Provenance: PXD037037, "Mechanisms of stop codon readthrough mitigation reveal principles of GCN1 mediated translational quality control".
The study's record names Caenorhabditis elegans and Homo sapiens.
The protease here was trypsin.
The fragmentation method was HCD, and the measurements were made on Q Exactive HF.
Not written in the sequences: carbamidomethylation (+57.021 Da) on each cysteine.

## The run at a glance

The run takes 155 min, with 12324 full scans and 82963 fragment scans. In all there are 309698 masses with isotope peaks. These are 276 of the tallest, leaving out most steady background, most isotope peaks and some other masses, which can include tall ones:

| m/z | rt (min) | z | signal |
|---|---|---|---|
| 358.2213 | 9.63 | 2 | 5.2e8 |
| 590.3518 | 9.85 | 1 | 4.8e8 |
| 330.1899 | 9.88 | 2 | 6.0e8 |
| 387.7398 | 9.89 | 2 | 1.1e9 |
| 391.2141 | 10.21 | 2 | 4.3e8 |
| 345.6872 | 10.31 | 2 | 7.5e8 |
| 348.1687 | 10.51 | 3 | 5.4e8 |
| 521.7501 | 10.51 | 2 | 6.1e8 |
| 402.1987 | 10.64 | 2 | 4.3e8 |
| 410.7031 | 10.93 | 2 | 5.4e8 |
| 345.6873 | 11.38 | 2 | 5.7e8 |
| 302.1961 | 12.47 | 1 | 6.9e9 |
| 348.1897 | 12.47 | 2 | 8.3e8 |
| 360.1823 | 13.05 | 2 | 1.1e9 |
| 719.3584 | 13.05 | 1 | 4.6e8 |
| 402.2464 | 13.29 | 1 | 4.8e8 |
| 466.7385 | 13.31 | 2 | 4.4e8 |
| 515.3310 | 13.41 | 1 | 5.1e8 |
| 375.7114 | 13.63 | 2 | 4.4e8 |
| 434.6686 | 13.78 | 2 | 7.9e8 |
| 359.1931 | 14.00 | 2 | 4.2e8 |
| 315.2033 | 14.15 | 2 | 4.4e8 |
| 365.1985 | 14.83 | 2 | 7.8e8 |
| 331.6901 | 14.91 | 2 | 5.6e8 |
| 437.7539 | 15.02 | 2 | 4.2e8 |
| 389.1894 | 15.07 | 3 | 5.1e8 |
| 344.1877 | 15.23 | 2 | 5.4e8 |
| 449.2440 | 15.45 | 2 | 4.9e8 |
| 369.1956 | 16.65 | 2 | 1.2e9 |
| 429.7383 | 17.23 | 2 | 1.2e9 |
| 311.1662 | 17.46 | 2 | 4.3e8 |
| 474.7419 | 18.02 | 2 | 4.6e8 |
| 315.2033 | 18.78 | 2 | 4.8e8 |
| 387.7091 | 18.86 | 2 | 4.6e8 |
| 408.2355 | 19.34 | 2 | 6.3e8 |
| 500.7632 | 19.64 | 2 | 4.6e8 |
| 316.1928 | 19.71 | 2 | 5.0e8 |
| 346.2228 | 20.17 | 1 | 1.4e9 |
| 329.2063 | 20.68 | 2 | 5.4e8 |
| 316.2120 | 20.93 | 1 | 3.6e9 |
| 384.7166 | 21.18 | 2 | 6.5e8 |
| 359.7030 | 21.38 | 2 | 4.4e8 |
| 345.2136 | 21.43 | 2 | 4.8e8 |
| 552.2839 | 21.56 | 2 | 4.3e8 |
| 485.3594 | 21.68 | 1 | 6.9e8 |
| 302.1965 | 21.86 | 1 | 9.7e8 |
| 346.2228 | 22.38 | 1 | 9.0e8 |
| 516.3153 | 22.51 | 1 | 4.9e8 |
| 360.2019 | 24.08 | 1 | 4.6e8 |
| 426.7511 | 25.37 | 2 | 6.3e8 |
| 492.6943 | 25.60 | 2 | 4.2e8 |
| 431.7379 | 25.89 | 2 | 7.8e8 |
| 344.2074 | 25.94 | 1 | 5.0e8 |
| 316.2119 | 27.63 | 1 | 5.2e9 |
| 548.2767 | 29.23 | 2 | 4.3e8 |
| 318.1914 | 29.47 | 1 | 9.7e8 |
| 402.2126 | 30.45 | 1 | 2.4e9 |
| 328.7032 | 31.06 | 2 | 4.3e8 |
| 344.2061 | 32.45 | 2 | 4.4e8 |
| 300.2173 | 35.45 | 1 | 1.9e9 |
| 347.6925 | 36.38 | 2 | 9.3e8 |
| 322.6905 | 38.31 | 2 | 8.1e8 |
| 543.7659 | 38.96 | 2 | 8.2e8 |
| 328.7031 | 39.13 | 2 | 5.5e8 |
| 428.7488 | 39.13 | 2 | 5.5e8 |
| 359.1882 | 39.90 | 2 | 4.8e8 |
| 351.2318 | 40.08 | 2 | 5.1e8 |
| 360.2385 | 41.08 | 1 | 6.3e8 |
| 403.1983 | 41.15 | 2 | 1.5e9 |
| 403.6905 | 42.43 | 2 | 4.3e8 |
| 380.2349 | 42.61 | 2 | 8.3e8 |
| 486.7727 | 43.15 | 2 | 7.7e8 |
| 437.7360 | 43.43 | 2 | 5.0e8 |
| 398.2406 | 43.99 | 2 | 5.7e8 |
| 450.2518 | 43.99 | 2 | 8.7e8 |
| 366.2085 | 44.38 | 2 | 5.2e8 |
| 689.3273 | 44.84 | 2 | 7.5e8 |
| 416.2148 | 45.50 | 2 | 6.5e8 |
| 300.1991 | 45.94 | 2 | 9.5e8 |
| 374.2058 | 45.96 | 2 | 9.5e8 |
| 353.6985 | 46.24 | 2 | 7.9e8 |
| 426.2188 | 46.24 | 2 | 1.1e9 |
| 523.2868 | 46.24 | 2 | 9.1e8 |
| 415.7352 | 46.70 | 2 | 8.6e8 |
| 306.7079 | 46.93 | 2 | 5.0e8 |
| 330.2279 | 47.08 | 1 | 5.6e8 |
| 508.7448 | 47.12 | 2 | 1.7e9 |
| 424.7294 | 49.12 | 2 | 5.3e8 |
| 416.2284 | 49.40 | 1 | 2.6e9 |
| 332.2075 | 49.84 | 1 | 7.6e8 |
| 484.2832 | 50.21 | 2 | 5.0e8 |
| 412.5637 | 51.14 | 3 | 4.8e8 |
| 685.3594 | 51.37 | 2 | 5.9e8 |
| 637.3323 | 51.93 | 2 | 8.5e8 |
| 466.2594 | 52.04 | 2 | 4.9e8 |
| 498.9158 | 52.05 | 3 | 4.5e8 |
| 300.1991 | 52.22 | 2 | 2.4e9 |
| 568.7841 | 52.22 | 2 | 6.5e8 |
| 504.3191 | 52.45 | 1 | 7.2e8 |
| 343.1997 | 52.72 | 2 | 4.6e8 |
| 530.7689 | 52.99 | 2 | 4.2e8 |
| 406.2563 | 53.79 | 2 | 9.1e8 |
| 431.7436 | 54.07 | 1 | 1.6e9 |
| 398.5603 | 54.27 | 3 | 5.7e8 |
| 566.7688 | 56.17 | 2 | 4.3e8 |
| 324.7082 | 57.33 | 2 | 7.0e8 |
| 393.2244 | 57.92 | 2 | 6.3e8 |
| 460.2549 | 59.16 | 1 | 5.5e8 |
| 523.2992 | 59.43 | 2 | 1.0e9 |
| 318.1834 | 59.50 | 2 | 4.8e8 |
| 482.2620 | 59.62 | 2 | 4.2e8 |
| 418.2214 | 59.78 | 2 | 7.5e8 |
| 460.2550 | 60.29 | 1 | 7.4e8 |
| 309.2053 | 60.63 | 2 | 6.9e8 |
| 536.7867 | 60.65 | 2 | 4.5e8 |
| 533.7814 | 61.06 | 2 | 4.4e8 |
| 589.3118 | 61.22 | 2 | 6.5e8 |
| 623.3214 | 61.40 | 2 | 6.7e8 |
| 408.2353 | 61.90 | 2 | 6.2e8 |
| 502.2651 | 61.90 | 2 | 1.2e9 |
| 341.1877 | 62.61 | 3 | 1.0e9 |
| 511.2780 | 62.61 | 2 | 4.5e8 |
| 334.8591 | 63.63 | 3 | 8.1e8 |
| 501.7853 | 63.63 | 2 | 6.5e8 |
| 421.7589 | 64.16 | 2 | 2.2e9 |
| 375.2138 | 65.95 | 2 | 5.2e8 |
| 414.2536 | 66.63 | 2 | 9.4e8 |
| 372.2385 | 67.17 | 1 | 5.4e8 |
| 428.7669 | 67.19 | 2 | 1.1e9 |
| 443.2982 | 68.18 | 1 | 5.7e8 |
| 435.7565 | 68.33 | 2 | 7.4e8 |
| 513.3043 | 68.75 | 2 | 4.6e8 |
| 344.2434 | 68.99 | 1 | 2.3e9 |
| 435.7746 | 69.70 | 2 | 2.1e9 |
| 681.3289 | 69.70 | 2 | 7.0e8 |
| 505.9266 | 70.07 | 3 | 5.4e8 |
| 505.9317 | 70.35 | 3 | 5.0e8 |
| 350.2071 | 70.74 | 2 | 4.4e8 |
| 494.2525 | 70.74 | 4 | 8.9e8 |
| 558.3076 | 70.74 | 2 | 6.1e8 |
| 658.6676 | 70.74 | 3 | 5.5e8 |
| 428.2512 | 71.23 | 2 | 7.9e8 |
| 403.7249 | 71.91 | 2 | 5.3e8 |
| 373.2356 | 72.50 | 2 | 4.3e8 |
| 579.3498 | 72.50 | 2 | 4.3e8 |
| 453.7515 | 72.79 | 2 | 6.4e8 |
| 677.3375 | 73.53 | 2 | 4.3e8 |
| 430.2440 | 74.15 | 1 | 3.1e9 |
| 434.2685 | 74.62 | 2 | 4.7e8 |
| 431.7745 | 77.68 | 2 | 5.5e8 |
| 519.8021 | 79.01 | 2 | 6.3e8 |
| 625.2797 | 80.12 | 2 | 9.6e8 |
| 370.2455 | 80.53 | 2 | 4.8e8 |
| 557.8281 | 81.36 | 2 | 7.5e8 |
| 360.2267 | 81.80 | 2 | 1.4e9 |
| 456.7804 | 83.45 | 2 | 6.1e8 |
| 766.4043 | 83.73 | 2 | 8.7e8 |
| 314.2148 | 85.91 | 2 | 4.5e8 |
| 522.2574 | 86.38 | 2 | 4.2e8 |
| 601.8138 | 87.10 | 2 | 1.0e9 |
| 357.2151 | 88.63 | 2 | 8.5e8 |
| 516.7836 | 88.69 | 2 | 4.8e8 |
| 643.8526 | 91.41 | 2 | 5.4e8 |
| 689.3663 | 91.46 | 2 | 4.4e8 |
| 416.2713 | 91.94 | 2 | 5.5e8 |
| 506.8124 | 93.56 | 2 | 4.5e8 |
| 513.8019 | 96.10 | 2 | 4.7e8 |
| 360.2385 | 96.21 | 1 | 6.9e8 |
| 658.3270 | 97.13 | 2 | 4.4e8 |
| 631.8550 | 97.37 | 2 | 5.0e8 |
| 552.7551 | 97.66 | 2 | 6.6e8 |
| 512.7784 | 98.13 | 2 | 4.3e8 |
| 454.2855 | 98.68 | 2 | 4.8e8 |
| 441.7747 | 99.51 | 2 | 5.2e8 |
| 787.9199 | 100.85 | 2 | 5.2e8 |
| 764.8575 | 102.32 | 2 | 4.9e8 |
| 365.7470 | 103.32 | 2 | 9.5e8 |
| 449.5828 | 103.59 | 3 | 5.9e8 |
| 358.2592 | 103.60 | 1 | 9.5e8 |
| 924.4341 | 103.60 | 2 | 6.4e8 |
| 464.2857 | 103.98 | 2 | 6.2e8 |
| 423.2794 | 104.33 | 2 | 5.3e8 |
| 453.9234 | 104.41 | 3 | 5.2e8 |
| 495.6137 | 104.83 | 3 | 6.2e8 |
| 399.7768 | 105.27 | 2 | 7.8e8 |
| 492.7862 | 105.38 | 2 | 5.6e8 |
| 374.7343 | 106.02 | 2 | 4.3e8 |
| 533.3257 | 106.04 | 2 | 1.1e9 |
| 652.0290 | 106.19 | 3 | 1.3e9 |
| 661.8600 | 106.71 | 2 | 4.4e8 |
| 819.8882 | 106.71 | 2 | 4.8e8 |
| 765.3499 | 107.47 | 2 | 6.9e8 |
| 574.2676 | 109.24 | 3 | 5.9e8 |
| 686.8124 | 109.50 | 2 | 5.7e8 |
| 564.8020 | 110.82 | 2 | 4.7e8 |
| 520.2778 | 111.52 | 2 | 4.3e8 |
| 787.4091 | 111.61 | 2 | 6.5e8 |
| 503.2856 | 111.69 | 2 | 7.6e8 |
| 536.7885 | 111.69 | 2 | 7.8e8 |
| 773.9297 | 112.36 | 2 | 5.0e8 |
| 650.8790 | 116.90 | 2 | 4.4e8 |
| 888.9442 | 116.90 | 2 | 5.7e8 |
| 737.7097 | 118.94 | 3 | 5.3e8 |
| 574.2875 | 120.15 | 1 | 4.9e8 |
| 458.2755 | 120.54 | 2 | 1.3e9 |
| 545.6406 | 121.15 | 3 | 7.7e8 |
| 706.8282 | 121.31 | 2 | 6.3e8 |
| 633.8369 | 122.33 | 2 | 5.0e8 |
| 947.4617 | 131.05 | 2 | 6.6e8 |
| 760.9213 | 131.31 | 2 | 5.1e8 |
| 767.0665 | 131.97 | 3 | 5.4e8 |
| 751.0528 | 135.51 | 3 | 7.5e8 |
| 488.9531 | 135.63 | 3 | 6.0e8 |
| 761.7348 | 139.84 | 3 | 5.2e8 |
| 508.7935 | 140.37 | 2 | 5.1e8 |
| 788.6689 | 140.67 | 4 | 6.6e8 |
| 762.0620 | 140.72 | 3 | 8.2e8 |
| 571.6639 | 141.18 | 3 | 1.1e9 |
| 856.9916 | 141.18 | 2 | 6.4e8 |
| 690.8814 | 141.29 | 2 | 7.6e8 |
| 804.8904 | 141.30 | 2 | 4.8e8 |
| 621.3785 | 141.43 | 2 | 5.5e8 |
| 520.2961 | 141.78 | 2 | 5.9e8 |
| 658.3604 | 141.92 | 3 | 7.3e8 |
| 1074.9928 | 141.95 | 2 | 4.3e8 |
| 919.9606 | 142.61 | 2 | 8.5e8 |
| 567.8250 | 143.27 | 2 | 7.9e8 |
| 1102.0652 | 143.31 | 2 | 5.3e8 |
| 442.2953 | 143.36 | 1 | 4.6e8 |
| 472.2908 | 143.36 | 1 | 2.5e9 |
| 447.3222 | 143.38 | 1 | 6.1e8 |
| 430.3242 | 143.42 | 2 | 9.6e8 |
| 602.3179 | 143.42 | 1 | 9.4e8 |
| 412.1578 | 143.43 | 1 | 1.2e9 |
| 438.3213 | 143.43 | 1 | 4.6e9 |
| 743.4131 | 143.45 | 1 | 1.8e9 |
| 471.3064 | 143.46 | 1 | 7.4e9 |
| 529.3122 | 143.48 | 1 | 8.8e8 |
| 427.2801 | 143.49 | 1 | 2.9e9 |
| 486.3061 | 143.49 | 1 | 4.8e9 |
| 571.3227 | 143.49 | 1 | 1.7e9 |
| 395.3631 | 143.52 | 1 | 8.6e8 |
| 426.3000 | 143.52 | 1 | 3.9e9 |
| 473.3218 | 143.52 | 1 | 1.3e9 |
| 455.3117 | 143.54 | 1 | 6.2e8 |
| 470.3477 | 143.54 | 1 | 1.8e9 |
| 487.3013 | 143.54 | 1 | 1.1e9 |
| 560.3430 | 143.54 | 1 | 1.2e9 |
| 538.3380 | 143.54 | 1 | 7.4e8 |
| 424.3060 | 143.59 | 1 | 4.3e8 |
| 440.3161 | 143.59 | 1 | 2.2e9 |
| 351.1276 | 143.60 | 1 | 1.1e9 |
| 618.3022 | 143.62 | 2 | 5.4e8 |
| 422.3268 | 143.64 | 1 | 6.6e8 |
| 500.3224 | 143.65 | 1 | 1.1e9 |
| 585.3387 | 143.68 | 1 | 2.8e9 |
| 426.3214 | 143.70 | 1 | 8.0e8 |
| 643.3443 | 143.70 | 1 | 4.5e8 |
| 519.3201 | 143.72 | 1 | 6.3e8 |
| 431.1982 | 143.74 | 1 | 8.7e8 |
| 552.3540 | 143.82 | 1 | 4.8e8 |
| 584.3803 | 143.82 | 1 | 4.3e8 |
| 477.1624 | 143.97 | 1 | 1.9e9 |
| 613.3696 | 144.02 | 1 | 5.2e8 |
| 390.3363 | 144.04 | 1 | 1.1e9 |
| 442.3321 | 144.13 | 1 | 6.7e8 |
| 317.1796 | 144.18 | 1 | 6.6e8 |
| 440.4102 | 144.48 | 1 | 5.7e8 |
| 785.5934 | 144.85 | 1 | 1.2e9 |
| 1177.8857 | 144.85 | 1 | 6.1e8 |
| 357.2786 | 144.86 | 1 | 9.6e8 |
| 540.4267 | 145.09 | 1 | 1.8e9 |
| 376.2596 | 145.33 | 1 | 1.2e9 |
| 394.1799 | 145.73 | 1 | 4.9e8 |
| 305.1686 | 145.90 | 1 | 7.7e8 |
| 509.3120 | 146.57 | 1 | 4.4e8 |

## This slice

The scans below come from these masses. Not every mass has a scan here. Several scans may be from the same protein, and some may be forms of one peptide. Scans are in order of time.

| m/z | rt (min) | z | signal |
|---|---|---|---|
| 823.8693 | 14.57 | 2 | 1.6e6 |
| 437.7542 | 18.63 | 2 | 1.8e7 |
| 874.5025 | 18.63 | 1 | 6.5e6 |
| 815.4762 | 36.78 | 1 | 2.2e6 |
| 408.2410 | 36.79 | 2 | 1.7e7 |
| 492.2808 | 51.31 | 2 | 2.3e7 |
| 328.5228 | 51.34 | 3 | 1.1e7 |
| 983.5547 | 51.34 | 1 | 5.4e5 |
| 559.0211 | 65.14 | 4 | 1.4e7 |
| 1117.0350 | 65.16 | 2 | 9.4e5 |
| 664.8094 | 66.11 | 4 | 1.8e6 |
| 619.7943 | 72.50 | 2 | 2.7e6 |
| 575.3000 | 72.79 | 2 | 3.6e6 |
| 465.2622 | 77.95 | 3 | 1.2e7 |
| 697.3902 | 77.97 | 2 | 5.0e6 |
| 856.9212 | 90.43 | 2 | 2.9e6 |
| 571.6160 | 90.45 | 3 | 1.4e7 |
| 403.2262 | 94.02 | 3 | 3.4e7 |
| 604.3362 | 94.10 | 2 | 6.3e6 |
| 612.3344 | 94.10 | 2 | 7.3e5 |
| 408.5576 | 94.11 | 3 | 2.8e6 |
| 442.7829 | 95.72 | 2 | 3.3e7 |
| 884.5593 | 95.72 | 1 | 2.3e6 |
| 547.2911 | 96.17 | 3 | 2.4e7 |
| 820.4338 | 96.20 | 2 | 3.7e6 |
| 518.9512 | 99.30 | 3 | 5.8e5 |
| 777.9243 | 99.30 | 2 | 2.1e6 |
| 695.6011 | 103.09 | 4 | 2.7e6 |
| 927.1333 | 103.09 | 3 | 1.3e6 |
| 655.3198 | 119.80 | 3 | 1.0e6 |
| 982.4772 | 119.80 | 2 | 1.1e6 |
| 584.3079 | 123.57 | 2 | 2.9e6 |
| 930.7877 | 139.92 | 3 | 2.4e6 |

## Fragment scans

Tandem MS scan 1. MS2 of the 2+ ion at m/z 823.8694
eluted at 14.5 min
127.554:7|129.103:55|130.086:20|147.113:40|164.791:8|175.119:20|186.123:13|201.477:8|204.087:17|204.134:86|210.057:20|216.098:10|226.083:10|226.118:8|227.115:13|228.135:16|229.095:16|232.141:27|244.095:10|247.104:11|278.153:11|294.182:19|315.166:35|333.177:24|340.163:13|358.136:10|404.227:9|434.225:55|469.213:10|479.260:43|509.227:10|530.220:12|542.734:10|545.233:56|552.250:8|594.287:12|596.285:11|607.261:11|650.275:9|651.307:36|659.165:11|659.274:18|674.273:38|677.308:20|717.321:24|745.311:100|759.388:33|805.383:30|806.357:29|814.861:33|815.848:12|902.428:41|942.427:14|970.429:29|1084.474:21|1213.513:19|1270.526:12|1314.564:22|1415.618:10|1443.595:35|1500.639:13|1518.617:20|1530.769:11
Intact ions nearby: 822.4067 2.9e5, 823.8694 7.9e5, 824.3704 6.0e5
Peak annotations:
147.113,y1 +K
204.134,y2 +G
333.177,y3 +E
434.225,y4 +T
677.308,y6 +NE
805.383,y7 +Q
902.428,y8 +P
545.233,b5
674.273,b6 +E
745.311,b7 +A
970.429,b9 +PQ
1084.474,b10 +N
542.734,b10²⁺
1213.513,b11 +E
607.261,b11²⁺
1314.564,b12 +T
1443.595,b13 +E
1500.639,b14 +G
129.103,y1-H2O
130.086,y1-NH3
186.123,y2-H2O
315.166,y3-H2O
227.115,b2-NH3
717.321,a7
942.427,a9
814.861,precursor-H2O²⁺
216.098,int(NE-CO)
226.083,int(NE-H2O)
226.118,int(PQ)
244.095,int(NE)
340.163,int(PQN)
Match: SREGDEAPQNETEGK [99%]

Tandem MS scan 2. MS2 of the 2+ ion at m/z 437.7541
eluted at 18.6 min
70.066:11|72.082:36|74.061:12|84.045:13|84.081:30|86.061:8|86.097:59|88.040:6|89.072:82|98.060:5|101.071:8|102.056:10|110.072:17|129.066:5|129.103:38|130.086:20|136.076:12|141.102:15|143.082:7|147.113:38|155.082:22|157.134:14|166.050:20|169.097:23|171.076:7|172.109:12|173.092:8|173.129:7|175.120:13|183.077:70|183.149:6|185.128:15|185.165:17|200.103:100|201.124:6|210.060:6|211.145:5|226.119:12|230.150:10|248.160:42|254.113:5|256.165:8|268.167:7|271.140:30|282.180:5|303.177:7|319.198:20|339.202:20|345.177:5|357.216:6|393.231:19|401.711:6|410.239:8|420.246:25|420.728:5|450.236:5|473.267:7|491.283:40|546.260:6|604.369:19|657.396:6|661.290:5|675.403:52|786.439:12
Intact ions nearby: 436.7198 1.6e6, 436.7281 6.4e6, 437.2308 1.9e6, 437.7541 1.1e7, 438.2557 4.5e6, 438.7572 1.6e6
Peak annotations:
147.113,y1 +K
248.160,y2 +T
319.198,y3 +A
420.246,y4 +T
491.283,y5 +A
604.369,y6 +I
675.403,y7 +A
200.103,b2 +AQ
271.140,b3 +A
129.103,y1-H2O
130.086,y1-NH3
230.150,y2-H2O
657.396,y7-H2O
786.439,y8-NH3
393.231,y8-H2O²⁺
183.077,b2-NH3
254.113,b3-NH3
172.109,a2
155.082,int(AT-H2O)
157.134,int(AI-CO)
173.092,int(AT)
185.128,int(AI)
256.165,int(AIA)
345.177,int(ATAT)
357.216,int(AIAT)
74.061,immonium T
84.045,immonium Q-NH3
84.081,immonium K-NH3
86.097,immonium L/I
101.071,immonium Q
Match: AQAIATATK [99%]

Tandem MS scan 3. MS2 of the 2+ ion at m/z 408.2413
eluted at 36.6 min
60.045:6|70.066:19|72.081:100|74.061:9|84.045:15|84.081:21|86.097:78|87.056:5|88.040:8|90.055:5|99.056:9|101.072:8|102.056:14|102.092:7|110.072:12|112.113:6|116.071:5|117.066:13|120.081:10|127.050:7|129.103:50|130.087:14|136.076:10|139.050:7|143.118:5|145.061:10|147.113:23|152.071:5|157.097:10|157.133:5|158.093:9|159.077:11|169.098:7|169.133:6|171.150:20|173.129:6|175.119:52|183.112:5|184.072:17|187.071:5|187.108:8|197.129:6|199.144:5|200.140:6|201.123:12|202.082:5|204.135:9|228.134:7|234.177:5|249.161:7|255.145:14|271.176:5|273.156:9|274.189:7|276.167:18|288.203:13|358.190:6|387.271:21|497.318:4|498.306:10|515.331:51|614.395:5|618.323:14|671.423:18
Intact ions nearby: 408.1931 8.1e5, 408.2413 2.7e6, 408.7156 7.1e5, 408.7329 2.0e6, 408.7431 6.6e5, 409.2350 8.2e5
Peak annotations:
175.119,y1 +R
288.203,y2 +I
387.271,y3 +V
515.331,y4 +Q
614.395,y5 +V
671.423,y6 +G
145.061,b2 +GS
202.082,b3 +G
158.093,y1-NH3
271.176,y2-NH3
497.318,y4-H2O
498.306,y4-NH3
127.050,b2-H2O
184.072,b3-H2O
117.066,a2
129.103,int(GV-CO)
157.097,int(GV)
200.140,int(VQ-CO)
228.134,int(VQ)
60.045,immonium S
72.081,immonium V
84.045,immonium Q-NH3
86.097,immonium L/I
101.072,immonium Q
Match: GSGVQVIR [95%]

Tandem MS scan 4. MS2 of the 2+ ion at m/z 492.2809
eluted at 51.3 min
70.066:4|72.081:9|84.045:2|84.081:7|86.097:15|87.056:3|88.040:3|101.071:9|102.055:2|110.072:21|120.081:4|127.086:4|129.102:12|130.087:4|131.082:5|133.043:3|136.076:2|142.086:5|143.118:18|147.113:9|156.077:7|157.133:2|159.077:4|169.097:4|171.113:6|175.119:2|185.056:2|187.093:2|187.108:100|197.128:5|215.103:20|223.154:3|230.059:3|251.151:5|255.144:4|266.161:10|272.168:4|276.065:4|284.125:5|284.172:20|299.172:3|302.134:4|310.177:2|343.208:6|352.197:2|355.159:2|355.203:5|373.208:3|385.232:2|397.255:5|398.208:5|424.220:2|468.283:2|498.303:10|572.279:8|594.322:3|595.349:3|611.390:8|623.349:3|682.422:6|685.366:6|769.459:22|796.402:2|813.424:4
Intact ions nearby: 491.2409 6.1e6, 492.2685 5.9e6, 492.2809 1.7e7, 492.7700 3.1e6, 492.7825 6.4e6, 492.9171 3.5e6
Peak annotations:
147.113,y1 +K
284.172,y2 +H
397.255,y3 +L
498.303,y4 +T
611.390,y5 +I
682.422,y6 +A
769.459,y7 +S
385.232,y7²⁺
215.103,b2 +DV
302.134,b3 +S
129.102,y1-H2O
130.087,y1-NH3
266.161,y2-H2O
284.125,b3-H2O
355.159,b4-H2O
88.040,a1
187.108,a2
131.082,int(SA-CO)
159.077,int(SA)
223.154,int(LH-CO)
251.151,int(LH)
352.197,int(TLH)
373.208,int(SAIT)
72.081,immonium V
84.081,immonium K-NH3
86.097,immonium L/I
110.072,immonium H
Match: DVSAITLHK [99%]

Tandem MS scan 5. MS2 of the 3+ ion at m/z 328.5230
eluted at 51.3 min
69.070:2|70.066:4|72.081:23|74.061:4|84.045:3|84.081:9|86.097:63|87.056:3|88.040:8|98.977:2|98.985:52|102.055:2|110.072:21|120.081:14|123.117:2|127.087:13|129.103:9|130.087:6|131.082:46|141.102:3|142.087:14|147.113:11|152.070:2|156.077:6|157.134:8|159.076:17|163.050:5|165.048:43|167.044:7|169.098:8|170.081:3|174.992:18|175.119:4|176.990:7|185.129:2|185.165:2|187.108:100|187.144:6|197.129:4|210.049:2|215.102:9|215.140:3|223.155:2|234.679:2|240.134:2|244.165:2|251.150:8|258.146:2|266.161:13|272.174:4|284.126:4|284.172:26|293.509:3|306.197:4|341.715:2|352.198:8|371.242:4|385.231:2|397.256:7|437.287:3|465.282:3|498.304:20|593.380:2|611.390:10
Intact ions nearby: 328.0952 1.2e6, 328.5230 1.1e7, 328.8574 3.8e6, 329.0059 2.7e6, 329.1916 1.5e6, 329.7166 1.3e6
The same neutral mass as scan 4, at another charge and at about the same time. The peaks in common include scan 4's b2, y1, y2, y3, y4, y5 and y7²⁺.
Peak annotations:
147.113,y1 +K
74.061,y1²⁺
284.172,y2 +H
397.256,y3 +L
498.304,y4 +T
611.390,y5 +I
306.197,y5²⁺
341.715,y6²⁺ +A
385.231,y7²⁺ +S
215.102,b2 +DV
129.103,y1-H2O
130.087,y1-NH3
266.161,y2-H2O
593.380,y5-H2O
284.126,b3-H2O
88.040,a1
187.108,a2
131.082,int(SA-CO)
157.134,int(AI-CO)
159.076,int(SA)
185.129,int(AI)
187.144,int(IT-CO)
197.129,int(IT-H2O)
215.140,int(IT)
223.155,int(LH-CO)
240.134,int(VSA-H2O)
251.150,int(LH)
258.146,int(VSA)
352.198,int(TLH)
465.282,int(ITLH)
72.081,immonium V
84.081,immonium K-NH3
86.097,immonium L/I
110.072,immonium H
Match: DVSAITLHK [99%]

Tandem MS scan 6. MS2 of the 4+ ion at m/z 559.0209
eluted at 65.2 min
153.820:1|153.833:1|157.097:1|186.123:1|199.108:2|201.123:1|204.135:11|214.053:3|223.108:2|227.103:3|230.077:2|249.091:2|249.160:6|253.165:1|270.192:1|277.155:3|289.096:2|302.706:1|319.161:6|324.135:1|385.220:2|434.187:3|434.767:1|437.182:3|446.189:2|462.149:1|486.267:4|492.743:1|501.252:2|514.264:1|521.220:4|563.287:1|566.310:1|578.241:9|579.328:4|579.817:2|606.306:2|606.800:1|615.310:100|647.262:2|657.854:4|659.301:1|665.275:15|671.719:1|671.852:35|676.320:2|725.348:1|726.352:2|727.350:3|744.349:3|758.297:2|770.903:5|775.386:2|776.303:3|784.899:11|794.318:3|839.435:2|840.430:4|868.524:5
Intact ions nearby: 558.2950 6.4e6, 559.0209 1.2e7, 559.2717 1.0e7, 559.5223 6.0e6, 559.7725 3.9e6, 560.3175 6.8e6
Peak annotations:
204.135,y2 +GK
319.161,y3 +D
434.187,y4 +D
521.220,y5 +S
578.241,y6 +G
665.275,y7 +S
794.318,y8 +E
446.189,y9²⁺ +P
270.192,b2 +LR
385.220,b3 +D
514.264,b4 +E
615.310,b5 +T
744.349,b6 +E
501.252,b8²⁺ +TR
671.852,b11²⁺ +IDL
784.899,b13²⁺ +PE
186.123,y2-H2O
647.262,y7-H2O
324.135,y7-H2O²⁺
776.303,y8-H2O
437.182,y9-H2O²⁺
253.165,b2-NH3
492.743,b8-NH3²⁺
606.306,b10-H2O²⁺
606.800,b10-NH3²⁺
486.267,a4
199.108,int(PE-CO)
227.103,int(PE)
Match: LRDETETRIDLPESGSDDGK [99%]

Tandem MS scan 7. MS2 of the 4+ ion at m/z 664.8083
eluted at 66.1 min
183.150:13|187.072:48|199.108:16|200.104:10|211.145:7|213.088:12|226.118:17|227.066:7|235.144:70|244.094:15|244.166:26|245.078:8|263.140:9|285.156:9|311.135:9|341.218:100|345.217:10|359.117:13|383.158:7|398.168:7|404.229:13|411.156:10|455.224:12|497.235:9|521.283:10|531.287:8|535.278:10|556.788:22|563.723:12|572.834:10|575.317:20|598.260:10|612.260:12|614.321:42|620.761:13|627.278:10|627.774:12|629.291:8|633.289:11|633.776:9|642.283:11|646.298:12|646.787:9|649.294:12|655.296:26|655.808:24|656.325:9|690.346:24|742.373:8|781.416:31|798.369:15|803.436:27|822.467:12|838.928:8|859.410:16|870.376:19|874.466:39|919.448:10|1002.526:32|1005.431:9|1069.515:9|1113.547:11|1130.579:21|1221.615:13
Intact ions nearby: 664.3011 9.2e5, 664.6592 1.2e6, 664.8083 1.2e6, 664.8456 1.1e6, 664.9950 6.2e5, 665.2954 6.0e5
Peak annotations:
629.291,y5
742.373,y6 +L
497.235,y8²⁺ +NH
1005.431,y17²⁺
798.369,y22³⁺
263.140,b2 +YV
612.260,y5-NH3
235.144,a2
Match: YVGGIGVHAYQDGETDNHLDETHK via the M+1 peak [60%]

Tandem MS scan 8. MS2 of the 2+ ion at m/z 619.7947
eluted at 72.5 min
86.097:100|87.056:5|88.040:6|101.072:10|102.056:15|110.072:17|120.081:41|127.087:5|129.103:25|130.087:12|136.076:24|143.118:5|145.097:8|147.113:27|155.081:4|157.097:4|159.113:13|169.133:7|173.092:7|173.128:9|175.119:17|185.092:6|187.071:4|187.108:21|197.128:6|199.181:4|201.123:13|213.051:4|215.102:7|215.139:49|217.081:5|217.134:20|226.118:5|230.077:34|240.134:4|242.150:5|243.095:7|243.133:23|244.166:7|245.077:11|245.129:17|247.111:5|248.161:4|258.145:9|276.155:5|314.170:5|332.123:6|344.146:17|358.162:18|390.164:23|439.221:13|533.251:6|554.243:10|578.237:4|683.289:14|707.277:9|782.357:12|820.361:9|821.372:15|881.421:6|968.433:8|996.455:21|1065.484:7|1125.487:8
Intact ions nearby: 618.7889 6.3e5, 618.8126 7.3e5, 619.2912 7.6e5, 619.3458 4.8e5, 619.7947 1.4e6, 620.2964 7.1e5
Peak annotations:
147.113,y1 +K
276.155,y2 +E
439.221,y3 +Y
554.243,y4 +D
683.289,y5 +E
782.357,y6 +V
881.421,y7 +V
996.455,y8 +D
1125.487,y9 +E
243.133,b2 +IE
358.162,b3 +D
129.103,y1-H2O
130.087,y1-NH3
258.145,y2-H2O
215.139,a2
187.108,int(DV-CO)
215.102,int(DV)
217.081,int(ED-CO)
245.077,int(ED)
314.170,int(DVV)
344.146,int(EDV)
86.097,immonium L/I
88.040,immonium D
102.056,immonium E
136.076,immonium Y
Match: IEDVVEDYEK [99%]

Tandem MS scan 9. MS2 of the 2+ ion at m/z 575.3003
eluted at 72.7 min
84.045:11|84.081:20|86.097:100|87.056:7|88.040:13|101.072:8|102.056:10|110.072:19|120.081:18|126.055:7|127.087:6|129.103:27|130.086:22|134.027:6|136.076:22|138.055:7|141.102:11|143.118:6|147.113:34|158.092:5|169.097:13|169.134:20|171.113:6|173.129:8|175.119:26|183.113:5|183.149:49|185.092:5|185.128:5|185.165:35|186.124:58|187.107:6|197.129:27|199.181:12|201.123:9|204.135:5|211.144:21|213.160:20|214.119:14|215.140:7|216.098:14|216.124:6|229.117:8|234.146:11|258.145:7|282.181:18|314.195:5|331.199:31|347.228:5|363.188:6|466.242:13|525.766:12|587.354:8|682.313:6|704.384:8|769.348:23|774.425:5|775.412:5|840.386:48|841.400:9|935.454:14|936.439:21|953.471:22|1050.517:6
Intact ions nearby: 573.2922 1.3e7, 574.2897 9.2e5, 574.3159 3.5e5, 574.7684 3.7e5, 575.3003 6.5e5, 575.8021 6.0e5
Peak annotations:
175.119,y1 +R
466.242,y4 +FSG
682.313,y6 +TD
769.348,y7 +S
840.386,y8 +A
953.471,y9 +I
1050.517,y10 +P
525.766,y10²⁺
197.129,b2 +VP
158.092,y1-NH3
935.454,y9-H2O
936.439,y9-NH3
169.134,a2
282.181,int(PIA)
86.097,immonium L/I
88.040,immonium D
120.081,immonium F
Match: VPIASTDFSGR [99%]

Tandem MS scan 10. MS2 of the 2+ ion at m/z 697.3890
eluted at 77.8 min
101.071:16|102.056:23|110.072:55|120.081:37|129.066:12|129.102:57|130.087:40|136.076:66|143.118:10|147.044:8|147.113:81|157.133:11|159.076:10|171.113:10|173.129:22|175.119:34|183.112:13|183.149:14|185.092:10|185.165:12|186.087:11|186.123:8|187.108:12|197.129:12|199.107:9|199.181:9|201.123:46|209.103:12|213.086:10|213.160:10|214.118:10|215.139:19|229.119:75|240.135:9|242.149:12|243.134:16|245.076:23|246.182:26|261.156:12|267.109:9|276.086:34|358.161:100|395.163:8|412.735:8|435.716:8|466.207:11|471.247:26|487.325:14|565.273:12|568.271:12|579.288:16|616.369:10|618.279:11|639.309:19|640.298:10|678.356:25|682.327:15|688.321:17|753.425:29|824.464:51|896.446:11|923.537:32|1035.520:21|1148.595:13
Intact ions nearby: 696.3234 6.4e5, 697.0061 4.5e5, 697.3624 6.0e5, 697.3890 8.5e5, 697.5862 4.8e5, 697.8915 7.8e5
Peak annotations:
147.113,y1 +K
246.182,y2 +V
487.325,y4 +QI
616.369,y5 +E
753.425,y6 +H
824.464,y7 +A
412.735,y7²⁺
923.537,y8 +V
229.119,b2 +LD
358.161,b3 +E
471.247,b4 +L
1035.520,b9
1148.595,b10 +I
129.102,y1-H2O
130.087,y1-NH3
201.123,a2
143.118,int(VA-CO)
171.113,int(VA)
185.165,int(LV-CO)
209.103,int(AH)
213.160,int(LV)
215.139,int(EL-CO)
242.149,int(QI)
243.134,int(EL)
245.076,int(DE)
267.109,int(HE)
466.207,int(AHEQ)
101.071,immonium Q
102.056,immonium E
110.072,immonium H
Match: LDELVAHEQIVK [99%]

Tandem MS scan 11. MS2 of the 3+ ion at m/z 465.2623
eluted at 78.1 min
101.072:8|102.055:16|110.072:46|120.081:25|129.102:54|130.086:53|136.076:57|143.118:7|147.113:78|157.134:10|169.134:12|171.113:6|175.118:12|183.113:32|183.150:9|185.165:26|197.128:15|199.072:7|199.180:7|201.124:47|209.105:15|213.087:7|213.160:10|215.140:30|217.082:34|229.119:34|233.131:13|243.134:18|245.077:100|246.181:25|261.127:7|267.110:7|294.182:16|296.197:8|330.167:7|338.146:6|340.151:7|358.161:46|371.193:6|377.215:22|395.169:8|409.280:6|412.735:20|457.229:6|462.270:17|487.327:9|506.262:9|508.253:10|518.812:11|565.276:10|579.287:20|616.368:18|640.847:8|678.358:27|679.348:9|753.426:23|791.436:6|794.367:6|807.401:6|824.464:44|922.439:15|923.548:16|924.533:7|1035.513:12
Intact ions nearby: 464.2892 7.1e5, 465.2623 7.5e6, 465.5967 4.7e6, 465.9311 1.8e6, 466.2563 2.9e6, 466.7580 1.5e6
The same neutral mass as scan 10, in a different charge state and at about the same time. Recurring here: that scan's b9, y1, y2, y4, y5, y6, y7 and y7²⁺.
Peak annotations:
147.113,y1 +K
246.181,y2 +V
487.327,y4 +QI
616.368,y5 +E
753.426,y6 +H
377.215,y6²⁺
824.464,y7 +A
412.735,y7²⁺
462.270,y8²⁺ +V
518.812,y9²⁺ +L
640.847,y11²⁺ +DE
229.119,b2 +LD
358.161,b3 +E
1035.513,b9
129.102,y1-H2O
130.086,y1-NH3
340.151,b3-H2O
201.124,a2
330.167,a3
143.118,int(VA-CO)
171.113,int(VA)
185.165,int(LV-CO)
209.105,int(AH)
213.160,int(LV)
215.140,int(EL-CO)
217.082,int(DE-CO)
243.134,int(EL)
245.077,int(DE)
267.110,int(HE)
338.146,int(AHE)
371.193,int(EQI)
395.169,int(HEQ)
457.229,int(DELV)
508.253,int(HEQI)
101.072,immonium Q
102.055,immonium E
110.072,immonium H
Match: LDELVAHEQIVK [99%]

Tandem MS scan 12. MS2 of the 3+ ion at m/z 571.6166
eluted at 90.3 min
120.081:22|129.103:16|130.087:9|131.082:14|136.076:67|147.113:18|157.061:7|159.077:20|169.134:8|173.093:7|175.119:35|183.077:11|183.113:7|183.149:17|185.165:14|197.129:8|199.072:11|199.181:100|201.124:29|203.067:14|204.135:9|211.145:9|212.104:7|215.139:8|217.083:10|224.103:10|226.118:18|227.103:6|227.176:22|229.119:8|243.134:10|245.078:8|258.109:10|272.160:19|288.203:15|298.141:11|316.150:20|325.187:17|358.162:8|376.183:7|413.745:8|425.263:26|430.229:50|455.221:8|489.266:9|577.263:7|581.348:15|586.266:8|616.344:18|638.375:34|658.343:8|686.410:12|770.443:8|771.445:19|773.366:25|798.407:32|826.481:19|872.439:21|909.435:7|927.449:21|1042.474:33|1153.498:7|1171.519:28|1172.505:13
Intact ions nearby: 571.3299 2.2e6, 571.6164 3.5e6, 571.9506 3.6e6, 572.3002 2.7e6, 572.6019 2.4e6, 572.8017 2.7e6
Peak annotations:
175.119,y1 +R
288.203,y2 +I
425.263,y3 +H
581.348,y5 +GV
638.375,y6 +G
798.407,y7 +C
927.449,y8 +E
1042.474,y9 +D
1171.519,y10 +E
586.266,y10²⁺
227.176,b2 +LI
909.435,y8-H2O
455.221,y8-H2O²⁺
1153.498,y10-H2O
577.263,y10-H2O²⁺
199.181,a2
298.141,int(ISD-H2O)
316.150,int(ISD)
358.162,int(DIE)
Match: LISDIEDECGGVHIR [99%]

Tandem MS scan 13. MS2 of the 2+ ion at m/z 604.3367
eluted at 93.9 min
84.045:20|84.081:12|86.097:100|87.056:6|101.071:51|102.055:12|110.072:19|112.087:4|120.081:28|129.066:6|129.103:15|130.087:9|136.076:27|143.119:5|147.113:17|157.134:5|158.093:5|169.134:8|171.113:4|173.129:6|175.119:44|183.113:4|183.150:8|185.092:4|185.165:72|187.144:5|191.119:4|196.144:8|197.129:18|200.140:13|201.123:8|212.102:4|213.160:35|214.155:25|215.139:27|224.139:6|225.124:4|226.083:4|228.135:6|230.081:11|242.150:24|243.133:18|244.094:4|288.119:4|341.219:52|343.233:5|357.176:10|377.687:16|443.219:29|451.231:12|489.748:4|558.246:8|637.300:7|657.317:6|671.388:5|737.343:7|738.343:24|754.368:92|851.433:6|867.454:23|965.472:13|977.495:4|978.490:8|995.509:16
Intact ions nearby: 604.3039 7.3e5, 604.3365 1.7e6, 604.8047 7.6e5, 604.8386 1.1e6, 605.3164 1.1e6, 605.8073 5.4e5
Peak annotations:
175.119,y1 +R
443.219,y3 +MH
558.246,y4 +D
657.317,y5 +V
754.368,y6 +P
377.687,y6²⁺
867.454,y7 +L
995.509,y8 +Q
213.160,b2 +VI
341.219,b3 +Q
158.093,y1-NH3
737.343,y6-NH3
977.495,y8-H2O
978.490,y8-NH3
489.748,y8-NH3²⁺
185.165,a2
169.134,int(PV-CO)
197.129,int(PV)
214.155,int(IQ-CO)
242.150,int(IQ)
84.045,immonium Q-NH3
86.097,immonium L/I
101.071,immonium Q
110.072,immonium H
112.087,immonium R-NH3
Match: VIQLPVDMHR [99%]

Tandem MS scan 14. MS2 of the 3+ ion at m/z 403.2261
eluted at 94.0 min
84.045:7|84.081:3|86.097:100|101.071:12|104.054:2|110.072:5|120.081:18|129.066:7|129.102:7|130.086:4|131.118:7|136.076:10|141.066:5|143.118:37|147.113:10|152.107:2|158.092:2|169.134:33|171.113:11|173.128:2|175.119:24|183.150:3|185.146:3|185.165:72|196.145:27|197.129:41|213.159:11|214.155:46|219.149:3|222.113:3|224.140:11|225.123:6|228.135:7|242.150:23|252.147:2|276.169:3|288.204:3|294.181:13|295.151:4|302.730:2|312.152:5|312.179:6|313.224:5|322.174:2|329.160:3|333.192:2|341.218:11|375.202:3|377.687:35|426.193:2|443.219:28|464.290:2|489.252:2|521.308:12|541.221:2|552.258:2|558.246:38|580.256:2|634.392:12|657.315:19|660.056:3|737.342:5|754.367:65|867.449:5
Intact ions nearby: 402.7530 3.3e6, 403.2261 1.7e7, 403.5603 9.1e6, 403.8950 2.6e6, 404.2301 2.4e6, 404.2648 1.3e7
The same neutral mass as scan 13, in a different charge state and at about the same time. Recurring here: that scan's b3, y1, y3, y4, y5, y6, y6²⁺ and y7.
Peak annotations:
175.119,y1 +R
312.179,y2 +H
443.219,y3 +M
222.113,y3²⁺
558.246,y4 +D
657.315,y5 +V
329.160,y5²⁺
754.367,y6 +P
377.687,y6²⁺
867.449,y7 +L
213.159,b2 +VI
341.218,b3 +Q
158.092,y1-NH3
295.151,y2-NH3
426.193,y3-NH3
541.221,y4-NH3
737.342,y6-NH3
489.252,y8-H2O²⁺
185.165,a2
313.224,a3
169.134,int(PV-CO)
197.129,int(PV)
214.155,int(IQ-CO)
242.150,int(IQ)
580.256,int(PVDMH)
84.045,immonium Q-NH3
86.097,immonium L/I
101.071,immonium Q
104.054,immonium M
110.072,immonium H
Match: VIQLPVDMHR [99%]

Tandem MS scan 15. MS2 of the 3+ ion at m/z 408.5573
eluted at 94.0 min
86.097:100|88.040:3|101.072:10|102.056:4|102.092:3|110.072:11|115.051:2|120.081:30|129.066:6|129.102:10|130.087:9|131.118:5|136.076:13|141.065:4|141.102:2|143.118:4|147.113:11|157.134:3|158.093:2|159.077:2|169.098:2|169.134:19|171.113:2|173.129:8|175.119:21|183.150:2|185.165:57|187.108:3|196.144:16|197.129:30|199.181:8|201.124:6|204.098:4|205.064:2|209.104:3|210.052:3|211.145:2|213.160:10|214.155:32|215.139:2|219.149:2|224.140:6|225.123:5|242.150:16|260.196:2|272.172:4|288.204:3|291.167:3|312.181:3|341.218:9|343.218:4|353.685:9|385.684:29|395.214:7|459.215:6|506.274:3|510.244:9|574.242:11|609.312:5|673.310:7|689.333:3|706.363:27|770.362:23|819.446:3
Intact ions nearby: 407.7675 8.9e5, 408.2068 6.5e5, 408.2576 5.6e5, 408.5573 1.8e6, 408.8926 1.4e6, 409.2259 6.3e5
Compared with scan 13, the neutral mass is about 15.99 Da heavier. Shared peaks include scan 13's b2, b3 and y1. Moved by the same mass, divided by the ion's charge: scan 13's y3 to 459.215, y4 to 574.242, y5 to 673.310, y6 to 770.362, y6²⁺ to 385.684.
Peak annotations:
175.119,y1 +R
312.181,y2 +H
459.215,y3 +M[+15.9949]
574.242,y4 +D
673.310,y5 +V
770.362,y6 +P
385.684,y6²⁺
213.160,b2 +VI
341.218,b3 +Q
158.093,y1-NH3
395.214,y3-CH4SO
510.244,y4-CH4SO
609.312,y5-CH4SO
706.363,y6-CH4SO
353.685,y6-CH4SO²⁺
819.446,y7-CH4SO
185.165,a2
169.134,int(PV-CO)
183.150,int(LP-CO)
197.129,int(PV)
211.145,int(LP)
214.155,int(IQ-CO)
242.150,int(IQ)
86.097,immonium L/I
88.040,immonium D
101.072,immonium Q
110.072,immonium H
Match: VIQLPVDM[+15.9949]HR [99%]

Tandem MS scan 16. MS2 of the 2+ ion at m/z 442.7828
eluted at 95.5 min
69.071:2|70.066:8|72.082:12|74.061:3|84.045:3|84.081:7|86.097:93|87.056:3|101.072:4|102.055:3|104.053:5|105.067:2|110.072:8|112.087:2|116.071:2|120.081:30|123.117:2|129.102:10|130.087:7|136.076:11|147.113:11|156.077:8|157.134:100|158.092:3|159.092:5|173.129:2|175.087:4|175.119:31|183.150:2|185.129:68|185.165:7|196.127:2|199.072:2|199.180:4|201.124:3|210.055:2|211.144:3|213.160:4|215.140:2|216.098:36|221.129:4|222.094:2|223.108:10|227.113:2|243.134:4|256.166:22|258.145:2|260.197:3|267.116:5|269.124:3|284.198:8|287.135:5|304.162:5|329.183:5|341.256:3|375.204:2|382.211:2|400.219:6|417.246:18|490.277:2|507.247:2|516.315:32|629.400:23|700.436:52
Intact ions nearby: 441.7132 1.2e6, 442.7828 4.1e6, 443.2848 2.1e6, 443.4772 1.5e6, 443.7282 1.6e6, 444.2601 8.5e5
Peak annotations:
175.119,y1 +R
304.162,y2 +E
417.246,y3 +I
516.315,y4 +V
629.400,y5 +L
700.436,y6 +A
185.129,b2 +AL
256.166,b3 +A
158.092,y1-NH3
287.135,y2-NH3
400.219,y3-NH3
157.134,a2
185.165,int(LV-CO)
213.160,int(LV)
215.140,int(IE-CO)
243.134,int(IE)
284.198,int(ALV)
72.082,immonium V
84.045,immonium E-H2O
86.097,immonium L/I
102.055,immonium E
112.087,immonium R-NH3
Match: ALALVIER [99%]

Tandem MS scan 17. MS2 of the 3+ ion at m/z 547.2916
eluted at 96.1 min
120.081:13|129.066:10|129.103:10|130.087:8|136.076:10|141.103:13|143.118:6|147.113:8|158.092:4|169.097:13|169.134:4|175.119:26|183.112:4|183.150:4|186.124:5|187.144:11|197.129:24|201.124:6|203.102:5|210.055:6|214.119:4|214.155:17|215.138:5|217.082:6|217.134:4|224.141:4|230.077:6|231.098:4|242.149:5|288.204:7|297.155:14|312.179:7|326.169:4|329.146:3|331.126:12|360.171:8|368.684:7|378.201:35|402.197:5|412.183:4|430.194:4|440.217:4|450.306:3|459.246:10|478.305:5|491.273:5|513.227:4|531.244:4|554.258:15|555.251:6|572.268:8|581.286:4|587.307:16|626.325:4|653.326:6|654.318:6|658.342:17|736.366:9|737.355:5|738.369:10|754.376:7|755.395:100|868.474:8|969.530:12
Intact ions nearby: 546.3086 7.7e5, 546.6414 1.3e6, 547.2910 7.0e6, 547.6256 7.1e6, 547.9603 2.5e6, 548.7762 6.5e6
Peak annotations:
175.119,y1 +R
312.179,y2 +H
459.246,y3 +F
587.307,y4 +Q
658.342,y5 +A
755.395,y6 +P
378.201,y6²⁺
868.474,y7 +I
969.530,y8 +T
242.149,b2 +QI
572.268,b5 +TDN
158.092,y1-NH3
738.369,y6-NH3
224.141,b2-H2O
326.169,b3-NH3
440.217,b4-H2O
554.258,b5-H2O
653.326,b6-H2O
754.376,b7-H2O
214.155,a2
141.103,int(PA-CO)
169.097,int(PA)
183.112,int(VT-H2O)
186.124,int(NV-CO)
187.144,int(IT-CO)
197.129,int(IT-H2O)
201.124,int(VT)
214.119,int(NV)
215.138,int(IT)
217.082,int(TD)
230.077,int(DN)
297.155,int(PAQ)
329.146,int(DNV)
331.126,int(TDN)
430.194,int(TDNV)
581.286,int(PAQFH)
120.081,immonium F
Match: QITDNVTIPAQFHR [99%]

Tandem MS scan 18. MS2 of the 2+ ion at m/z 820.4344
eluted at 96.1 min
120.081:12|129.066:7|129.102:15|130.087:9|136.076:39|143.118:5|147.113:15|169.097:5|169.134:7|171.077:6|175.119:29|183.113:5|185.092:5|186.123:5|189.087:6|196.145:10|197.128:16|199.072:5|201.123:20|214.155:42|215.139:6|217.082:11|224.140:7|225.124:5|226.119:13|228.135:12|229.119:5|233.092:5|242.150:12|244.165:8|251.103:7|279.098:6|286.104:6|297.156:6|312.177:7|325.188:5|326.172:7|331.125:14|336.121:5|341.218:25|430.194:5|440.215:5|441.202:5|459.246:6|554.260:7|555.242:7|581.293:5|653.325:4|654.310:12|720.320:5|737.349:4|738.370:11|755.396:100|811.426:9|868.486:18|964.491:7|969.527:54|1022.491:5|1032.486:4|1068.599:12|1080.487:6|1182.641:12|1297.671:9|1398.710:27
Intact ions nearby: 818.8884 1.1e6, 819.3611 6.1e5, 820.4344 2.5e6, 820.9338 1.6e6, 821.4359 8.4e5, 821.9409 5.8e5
Same neutral mass as scan 17, in a different charge state and at about the same time. The peaks in common include that scan's b2, y1, y2, y3, y6, y7 and y8.
Peak annotations:
175.119,y1 +R
312.177,y2 +H
459.246,y3 +F
755.396,y6 +PAQ
868.486,y7 +I
969.527,y8 +T
1068.599,y9 +V
1182.641,y10 +N
1297.671,y11 +D
1398.710,y12 +T
242.150,b2 +QI
738.370,y6-NH3
224.140,b2-H2O
225.124,b2-NH3
325.188,b3-H2O
326.172,b3-NH3
440.215,b4-H2O
441.202,b4-NH3
554.260,b5-H2O
555.242,b5-NH3
653.325,b6-H2O
654.310,b6-NH3
214.155,a2
811.426,precursor-H2O²⁺
169.097,int(PA)
183.113,int(VT-H2O)
189.087,int(TD-CO)
197.128,int(IT-H2O)
199.072,int(TD-H2O)
201.123,int(VT)
215.139,int(IT)
217.082,int(TD)
297.156,int(PAQ)
331.125,int(TDN)
430.194,int(TDNV)
120.081,immonium F
Match: QITDNVTIPAQFHR [99%]

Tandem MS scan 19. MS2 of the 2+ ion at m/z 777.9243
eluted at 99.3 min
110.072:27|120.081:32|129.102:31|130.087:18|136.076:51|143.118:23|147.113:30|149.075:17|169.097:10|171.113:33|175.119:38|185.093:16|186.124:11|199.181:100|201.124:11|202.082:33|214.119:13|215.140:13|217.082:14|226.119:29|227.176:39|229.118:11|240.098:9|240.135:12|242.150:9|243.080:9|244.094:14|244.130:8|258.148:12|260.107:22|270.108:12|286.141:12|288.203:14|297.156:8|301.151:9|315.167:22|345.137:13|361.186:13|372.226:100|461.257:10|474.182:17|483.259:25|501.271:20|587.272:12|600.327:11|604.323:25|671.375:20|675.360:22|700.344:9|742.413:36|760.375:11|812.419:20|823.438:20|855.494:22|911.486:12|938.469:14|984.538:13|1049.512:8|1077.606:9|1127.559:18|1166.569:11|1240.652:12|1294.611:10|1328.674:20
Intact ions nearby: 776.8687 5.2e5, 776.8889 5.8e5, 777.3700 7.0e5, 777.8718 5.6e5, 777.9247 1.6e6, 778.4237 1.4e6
Peak annotations:
147.113,y1 +K
372.226,y3 +PQ
501.271,y4 +E
671.375,y6 +AV
742.413,y7 +A
855.494,y8 +I
984.538,y9 +E
1328.674,y12 +TDQ
227.176,b2 +LI
700.344,b6
129.102,y1-H2O
130.087,y1-NH3
258.148,y2-NH3
483.259,y4-H2O
199.181,a2
242.150,int(AAV)
474.182,int(TDQE)
Match: LITDQEIAAVEPQK [99%]

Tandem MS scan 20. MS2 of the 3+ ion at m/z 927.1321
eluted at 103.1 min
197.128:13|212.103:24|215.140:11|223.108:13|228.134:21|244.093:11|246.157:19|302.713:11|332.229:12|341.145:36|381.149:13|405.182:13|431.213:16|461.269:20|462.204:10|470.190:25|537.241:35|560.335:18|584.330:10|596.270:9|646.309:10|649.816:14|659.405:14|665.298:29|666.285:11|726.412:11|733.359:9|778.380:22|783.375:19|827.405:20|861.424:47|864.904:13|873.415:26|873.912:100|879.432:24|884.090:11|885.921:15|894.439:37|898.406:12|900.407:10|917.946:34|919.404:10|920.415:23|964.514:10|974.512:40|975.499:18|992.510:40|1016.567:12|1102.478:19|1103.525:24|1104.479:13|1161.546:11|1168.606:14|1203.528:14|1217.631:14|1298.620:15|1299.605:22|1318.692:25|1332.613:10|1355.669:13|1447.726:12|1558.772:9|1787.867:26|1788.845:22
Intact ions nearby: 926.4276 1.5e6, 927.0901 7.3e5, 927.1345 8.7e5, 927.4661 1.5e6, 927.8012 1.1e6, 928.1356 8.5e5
Peak annotations:
332.229,y3 +GKK
461.269,y4 +E
560.335,y5 +V
659.405,y6 +V
1016.567,y9 +DEI
1217.631,y11 +NS
1318.692,y12 +T
1447.726,y13 +E
1787.867,y16 +PNE
894.439,y16²⁺
244.093,b2 +DQ
381.149,b3 +H
537.241,b5 +GV
665.298,b6 +Q
778.380,b7 +I
879.432,b8 +T
992.510,b9 +I
1558.772,y14-H2O
885.921,y16-NH3²⁺
861.424,b8-H2O
431.213,b8-H2O²⁺
974.512,b9-H2O
975.499,b9-NH3
873.415,b16-H2O²⁺
873.912,b16-NH3²⁺
964.514,a9
197.128,int(IT-H2O)
212.103,int(PN)
215.140,int(IT)
228.134,int(VQ)
341.145,int(PNE)
470.190,int(PNEE)
Match: DQHGVQITIPNEETNSDEIVVEGKK [99%]

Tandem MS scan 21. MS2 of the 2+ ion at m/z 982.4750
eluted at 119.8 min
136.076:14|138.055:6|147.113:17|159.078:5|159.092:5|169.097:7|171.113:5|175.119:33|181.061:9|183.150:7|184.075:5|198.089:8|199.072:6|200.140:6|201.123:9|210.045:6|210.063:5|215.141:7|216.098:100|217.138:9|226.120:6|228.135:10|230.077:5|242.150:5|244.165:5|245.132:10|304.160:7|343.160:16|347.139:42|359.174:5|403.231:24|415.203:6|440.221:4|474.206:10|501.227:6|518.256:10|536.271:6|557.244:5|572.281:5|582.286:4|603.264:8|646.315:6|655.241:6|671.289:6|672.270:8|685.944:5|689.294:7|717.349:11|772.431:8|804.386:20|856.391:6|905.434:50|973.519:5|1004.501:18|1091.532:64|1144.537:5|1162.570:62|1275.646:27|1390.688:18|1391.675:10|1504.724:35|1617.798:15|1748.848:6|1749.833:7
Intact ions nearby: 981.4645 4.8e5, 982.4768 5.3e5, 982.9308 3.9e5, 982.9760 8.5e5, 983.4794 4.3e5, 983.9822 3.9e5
Peak annotations:
175.119,y1 +R
304.160,y2 +E
403.231,y3 +V
518.256,y4 +D
646.315,y5 +Q
717.349,y6 +A
804.386,y7 +S
905.434,y8 +T
1004.501,y9 +V
1091.532,y10 +S
1162.570,y11 +A
1275.646,y12 +L
1390.688,y13 +D
1504.724,y14 +N
1617.798,y15 +L
1748.848,y16 +M
216.098,b2 +SQ
347.139,b3 +M
689.294,b6 +LND
501.227,y4-NH3
198.089,b2-H2O
199.072,b2-NH3
557.244,b5-NH3
671.289,b6-H2O
672.270,b6-NH3
856.391,b8-NH3
159.078,int(AS)
200.140,int(LN-CO)
201.123,int(VT)
217.138,int(ML-CO)
228.135,int(LN)
230.077,int(ND)
245.132,int(ML)
343.160,int(LND)
359.174,int(MLN)
Match: SQMLNDLASVTSAQDVER [99%]

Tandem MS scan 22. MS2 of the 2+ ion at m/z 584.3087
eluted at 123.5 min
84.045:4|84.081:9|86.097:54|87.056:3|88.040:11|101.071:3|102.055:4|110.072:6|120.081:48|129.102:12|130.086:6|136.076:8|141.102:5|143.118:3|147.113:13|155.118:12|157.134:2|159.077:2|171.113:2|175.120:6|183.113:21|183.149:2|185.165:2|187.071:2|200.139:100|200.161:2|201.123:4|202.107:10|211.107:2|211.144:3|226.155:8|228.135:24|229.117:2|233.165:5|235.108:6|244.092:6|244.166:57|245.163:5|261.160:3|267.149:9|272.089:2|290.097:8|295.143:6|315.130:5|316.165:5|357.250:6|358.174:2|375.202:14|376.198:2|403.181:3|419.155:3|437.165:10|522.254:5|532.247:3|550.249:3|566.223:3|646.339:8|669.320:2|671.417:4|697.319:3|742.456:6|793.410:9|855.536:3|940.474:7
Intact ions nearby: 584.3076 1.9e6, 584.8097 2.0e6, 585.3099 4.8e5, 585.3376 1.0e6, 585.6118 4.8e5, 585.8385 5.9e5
Peak annotations:
147.113,y1 +K
244.166,y2 +P
357.250,y3 +I
646.339,y6 +SSD
793.410,y7 +F
940.474,y8 +F
228.135,b2 +NL
375.202,b3 +F
129.102,y1-H2O
130.086,y1-NH3
226.155,y2-H2O
211.107,b2-NH3
358.174,b3-NH3
87.056,a1
200.139,a2
183.149,int(IP-CO)
201.123,int(DI-CO)
211.144,int(IP)
229.117,int(DI)
233.165,int(LF-CO)
235.108,int(FS)
261.160,int(LF)
267.149,int(FF-CO)
272.089,int(SSD-H2O)
290.097,int(SSD)
295.143,int(FF)
403.181,int(SSDI)
437.165,int(FSSD)
84.081,immonium K-NH3
86.097,immonium L/I
88.040,immonium D
120.081,immonium F
Match: NLFFSSDIPK [99%]

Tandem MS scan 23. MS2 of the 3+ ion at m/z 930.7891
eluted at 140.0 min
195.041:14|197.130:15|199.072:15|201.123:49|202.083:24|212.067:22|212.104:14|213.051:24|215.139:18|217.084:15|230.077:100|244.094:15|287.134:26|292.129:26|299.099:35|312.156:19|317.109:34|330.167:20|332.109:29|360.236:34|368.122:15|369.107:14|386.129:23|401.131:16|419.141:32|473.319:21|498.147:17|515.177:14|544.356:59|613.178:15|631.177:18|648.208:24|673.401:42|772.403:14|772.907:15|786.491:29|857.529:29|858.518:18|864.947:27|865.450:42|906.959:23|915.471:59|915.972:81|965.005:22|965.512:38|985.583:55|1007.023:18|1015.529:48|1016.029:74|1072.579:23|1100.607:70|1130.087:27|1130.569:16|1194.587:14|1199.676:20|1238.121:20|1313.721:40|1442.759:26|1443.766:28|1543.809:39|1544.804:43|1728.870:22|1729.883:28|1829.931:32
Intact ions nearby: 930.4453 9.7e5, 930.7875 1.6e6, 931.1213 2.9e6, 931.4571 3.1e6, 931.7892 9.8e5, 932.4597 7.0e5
Peak annotations:
360.236,y3 +RGK
473.319,y4 +L
544.356,y5 +A
673.401,y6 +E
786.491,y7 +L
857.529,y8 +A
985.583,y9 +Q
1100.607,y10 +D
1199.676,y11 +V
1313.721,y12 +N
1442.759,y13 +E
1543.809,y14 +T
772.403,y14²⁺
864.947,y16²⁺ +GQ
1829.931,y17 +T
915.471,y17²⁺
965.005,y18²⁺ +V
1015.529,y19²⁺ +T
230.077,b2 +DN
317.109,b3 +S
648.208,b6 +SED
906.959,y17-NH3²⁺
1007.023,y19-NH3²⁺
212.067,b2-H2O
213.051,b2-NH3
299.099,b3-H2O
386.129,b4-H2O
515.177,b5-H2O
202.083,a2
197.130,int(IT-H2O)
199.072,int(SE-H2O)
201.123,int(TV)
215.139,int(IT)
217.084,int(SE)
244.094,int(EN)
287.134,int(TGQ)
312.156,int(DIT-H2O)
330.167,int(DIT)
332.109,int(SED)
419.141,int(SSED)
772.907,y14²⁺ isotope
865.450,y16²⁺ isotope
915.972,y17²⁺ isotope
965.512,y18²⁺ isotope
1016.029,y19²⁺ isotope
1443.766,y13 isotope
1544.804,y14 isotope
Match: DNSSEDITVTGQTENVDQALEALRGK [99%]

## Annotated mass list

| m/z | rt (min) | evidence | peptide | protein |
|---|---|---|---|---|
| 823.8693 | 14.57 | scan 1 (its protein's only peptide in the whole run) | SREGDEAPQNETEGK | aat-1 (rests on one peptide) |
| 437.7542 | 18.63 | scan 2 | AQAIATATK | vgln-1 |
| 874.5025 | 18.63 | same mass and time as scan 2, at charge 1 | AQAIATATK | vgln-1 |
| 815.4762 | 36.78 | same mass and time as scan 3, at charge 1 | GSGVQVIR | vgln-1 |
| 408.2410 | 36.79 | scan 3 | GSGVQVIR | vgln-1 |
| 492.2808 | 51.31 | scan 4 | DVSAITLHK | Store-operated calcium entry-associated regulatory factor (Q22254) |
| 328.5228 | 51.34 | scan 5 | DVSAITLHK | Store-operated calcium entry-associated regulatory factor (Q22254) |
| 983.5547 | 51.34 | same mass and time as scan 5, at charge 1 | DVSAITLHK | Store-operated calcium entry-associated regulatory factor (Q22254) |
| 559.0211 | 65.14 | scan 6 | LRDETETRIDLPESGSDDGK | vgln-1 |
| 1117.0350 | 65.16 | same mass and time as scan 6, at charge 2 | LRDETETRIDLPESGSDDGK | vgln-1 |
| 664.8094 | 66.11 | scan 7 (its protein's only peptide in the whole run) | YVGGIGVHAYQDGETDNHLDETHK via the M+1 peak (uncertain) | gba-1, if the peptide is right (rests on one peptide) |
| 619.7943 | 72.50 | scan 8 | IEDVVEDYEK | vgln-1 |
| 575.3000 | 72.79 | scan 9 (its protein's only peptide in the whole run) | VPIASTDFSGR | gba-1 (rests on one peptide) |
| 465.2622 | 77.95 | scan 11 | LDELVAHEQIVK | F44B9.8 |
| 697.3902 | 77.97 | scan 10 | LDELVAHEQIVK | F44B9.8 |
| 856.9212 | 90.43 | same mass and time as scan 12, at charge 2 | LISDIEDECGGVHIR | vgln-1 |
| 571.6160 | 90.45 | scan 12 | LISDIEDECGGVHIR | vgln-1 |
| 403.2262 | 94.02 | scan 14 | VIQLPVDMHR | vgln-1 |
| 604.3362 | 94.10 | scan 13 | VIQLPVDMHR | vgln-1 |
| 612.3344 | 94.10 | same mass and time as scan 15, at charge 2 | VIQLPVDM[+15.9949]HR | vgln-1 |
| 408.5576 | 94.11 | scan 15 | VIQLPVDM[+15.9949]HR | vgln-1 |
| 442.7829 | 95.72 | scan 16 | ALALVIER | vgln-1 |
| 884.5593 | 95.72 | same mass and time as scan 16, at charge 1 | ALALVIER | vgln-1 |
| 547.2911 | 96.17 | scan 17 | QITDNVTIPAQFHR | vgln-1 |
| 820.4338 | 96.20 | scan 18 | QITDNVTIPAQFHR | vgln-1 |
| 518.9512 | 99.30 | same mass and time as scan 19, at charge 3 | LITDQEIAAVEPQK | cua-1 |
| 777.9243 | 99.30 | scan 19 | LITDQEIAAVEPQK | cua-1 |
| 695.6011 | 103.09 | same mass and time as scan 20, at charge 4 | DQHGVQITIPNEETNSDEIVVEGKK | vgln-1 |
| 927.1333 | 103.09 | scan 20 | DQHGVQITIPNEETNSDEIVVEGKK | vgln-1 |
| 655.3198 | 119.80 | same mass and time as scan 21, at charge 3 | SQMLNDLASVTSAQDVER | sqv-4 |
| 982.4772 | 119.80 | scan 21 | SQMLNDLASVTSAQDVER | sqv-4 |
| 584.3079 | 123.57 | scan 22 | NLFFSSDIPK | sqv-4 |
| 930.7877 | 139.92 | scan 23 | DNSSEDITVTGQTENVDQALEALRGK | vgln-1 |

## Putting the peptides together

- Scans 2, 3, 6, 8, 12, 13, 14, 15, 16, 17, 18, 20 and 23: 10 peptides of K Homology domain-containing protein (vgln-1, Q17832). These scans cover residues 89-97, 337-344, 446-470, 510-517, 590-609, 658-672, 846-869, 931-940 and 966-991 of its 1220 residues.
- Scans 21 and 22: 2 peptides of UDP-glucose 6-dehydrogenase (sqv-4, Q19905). These scans cover residues 73-82 and 381-398 of its 481 residues.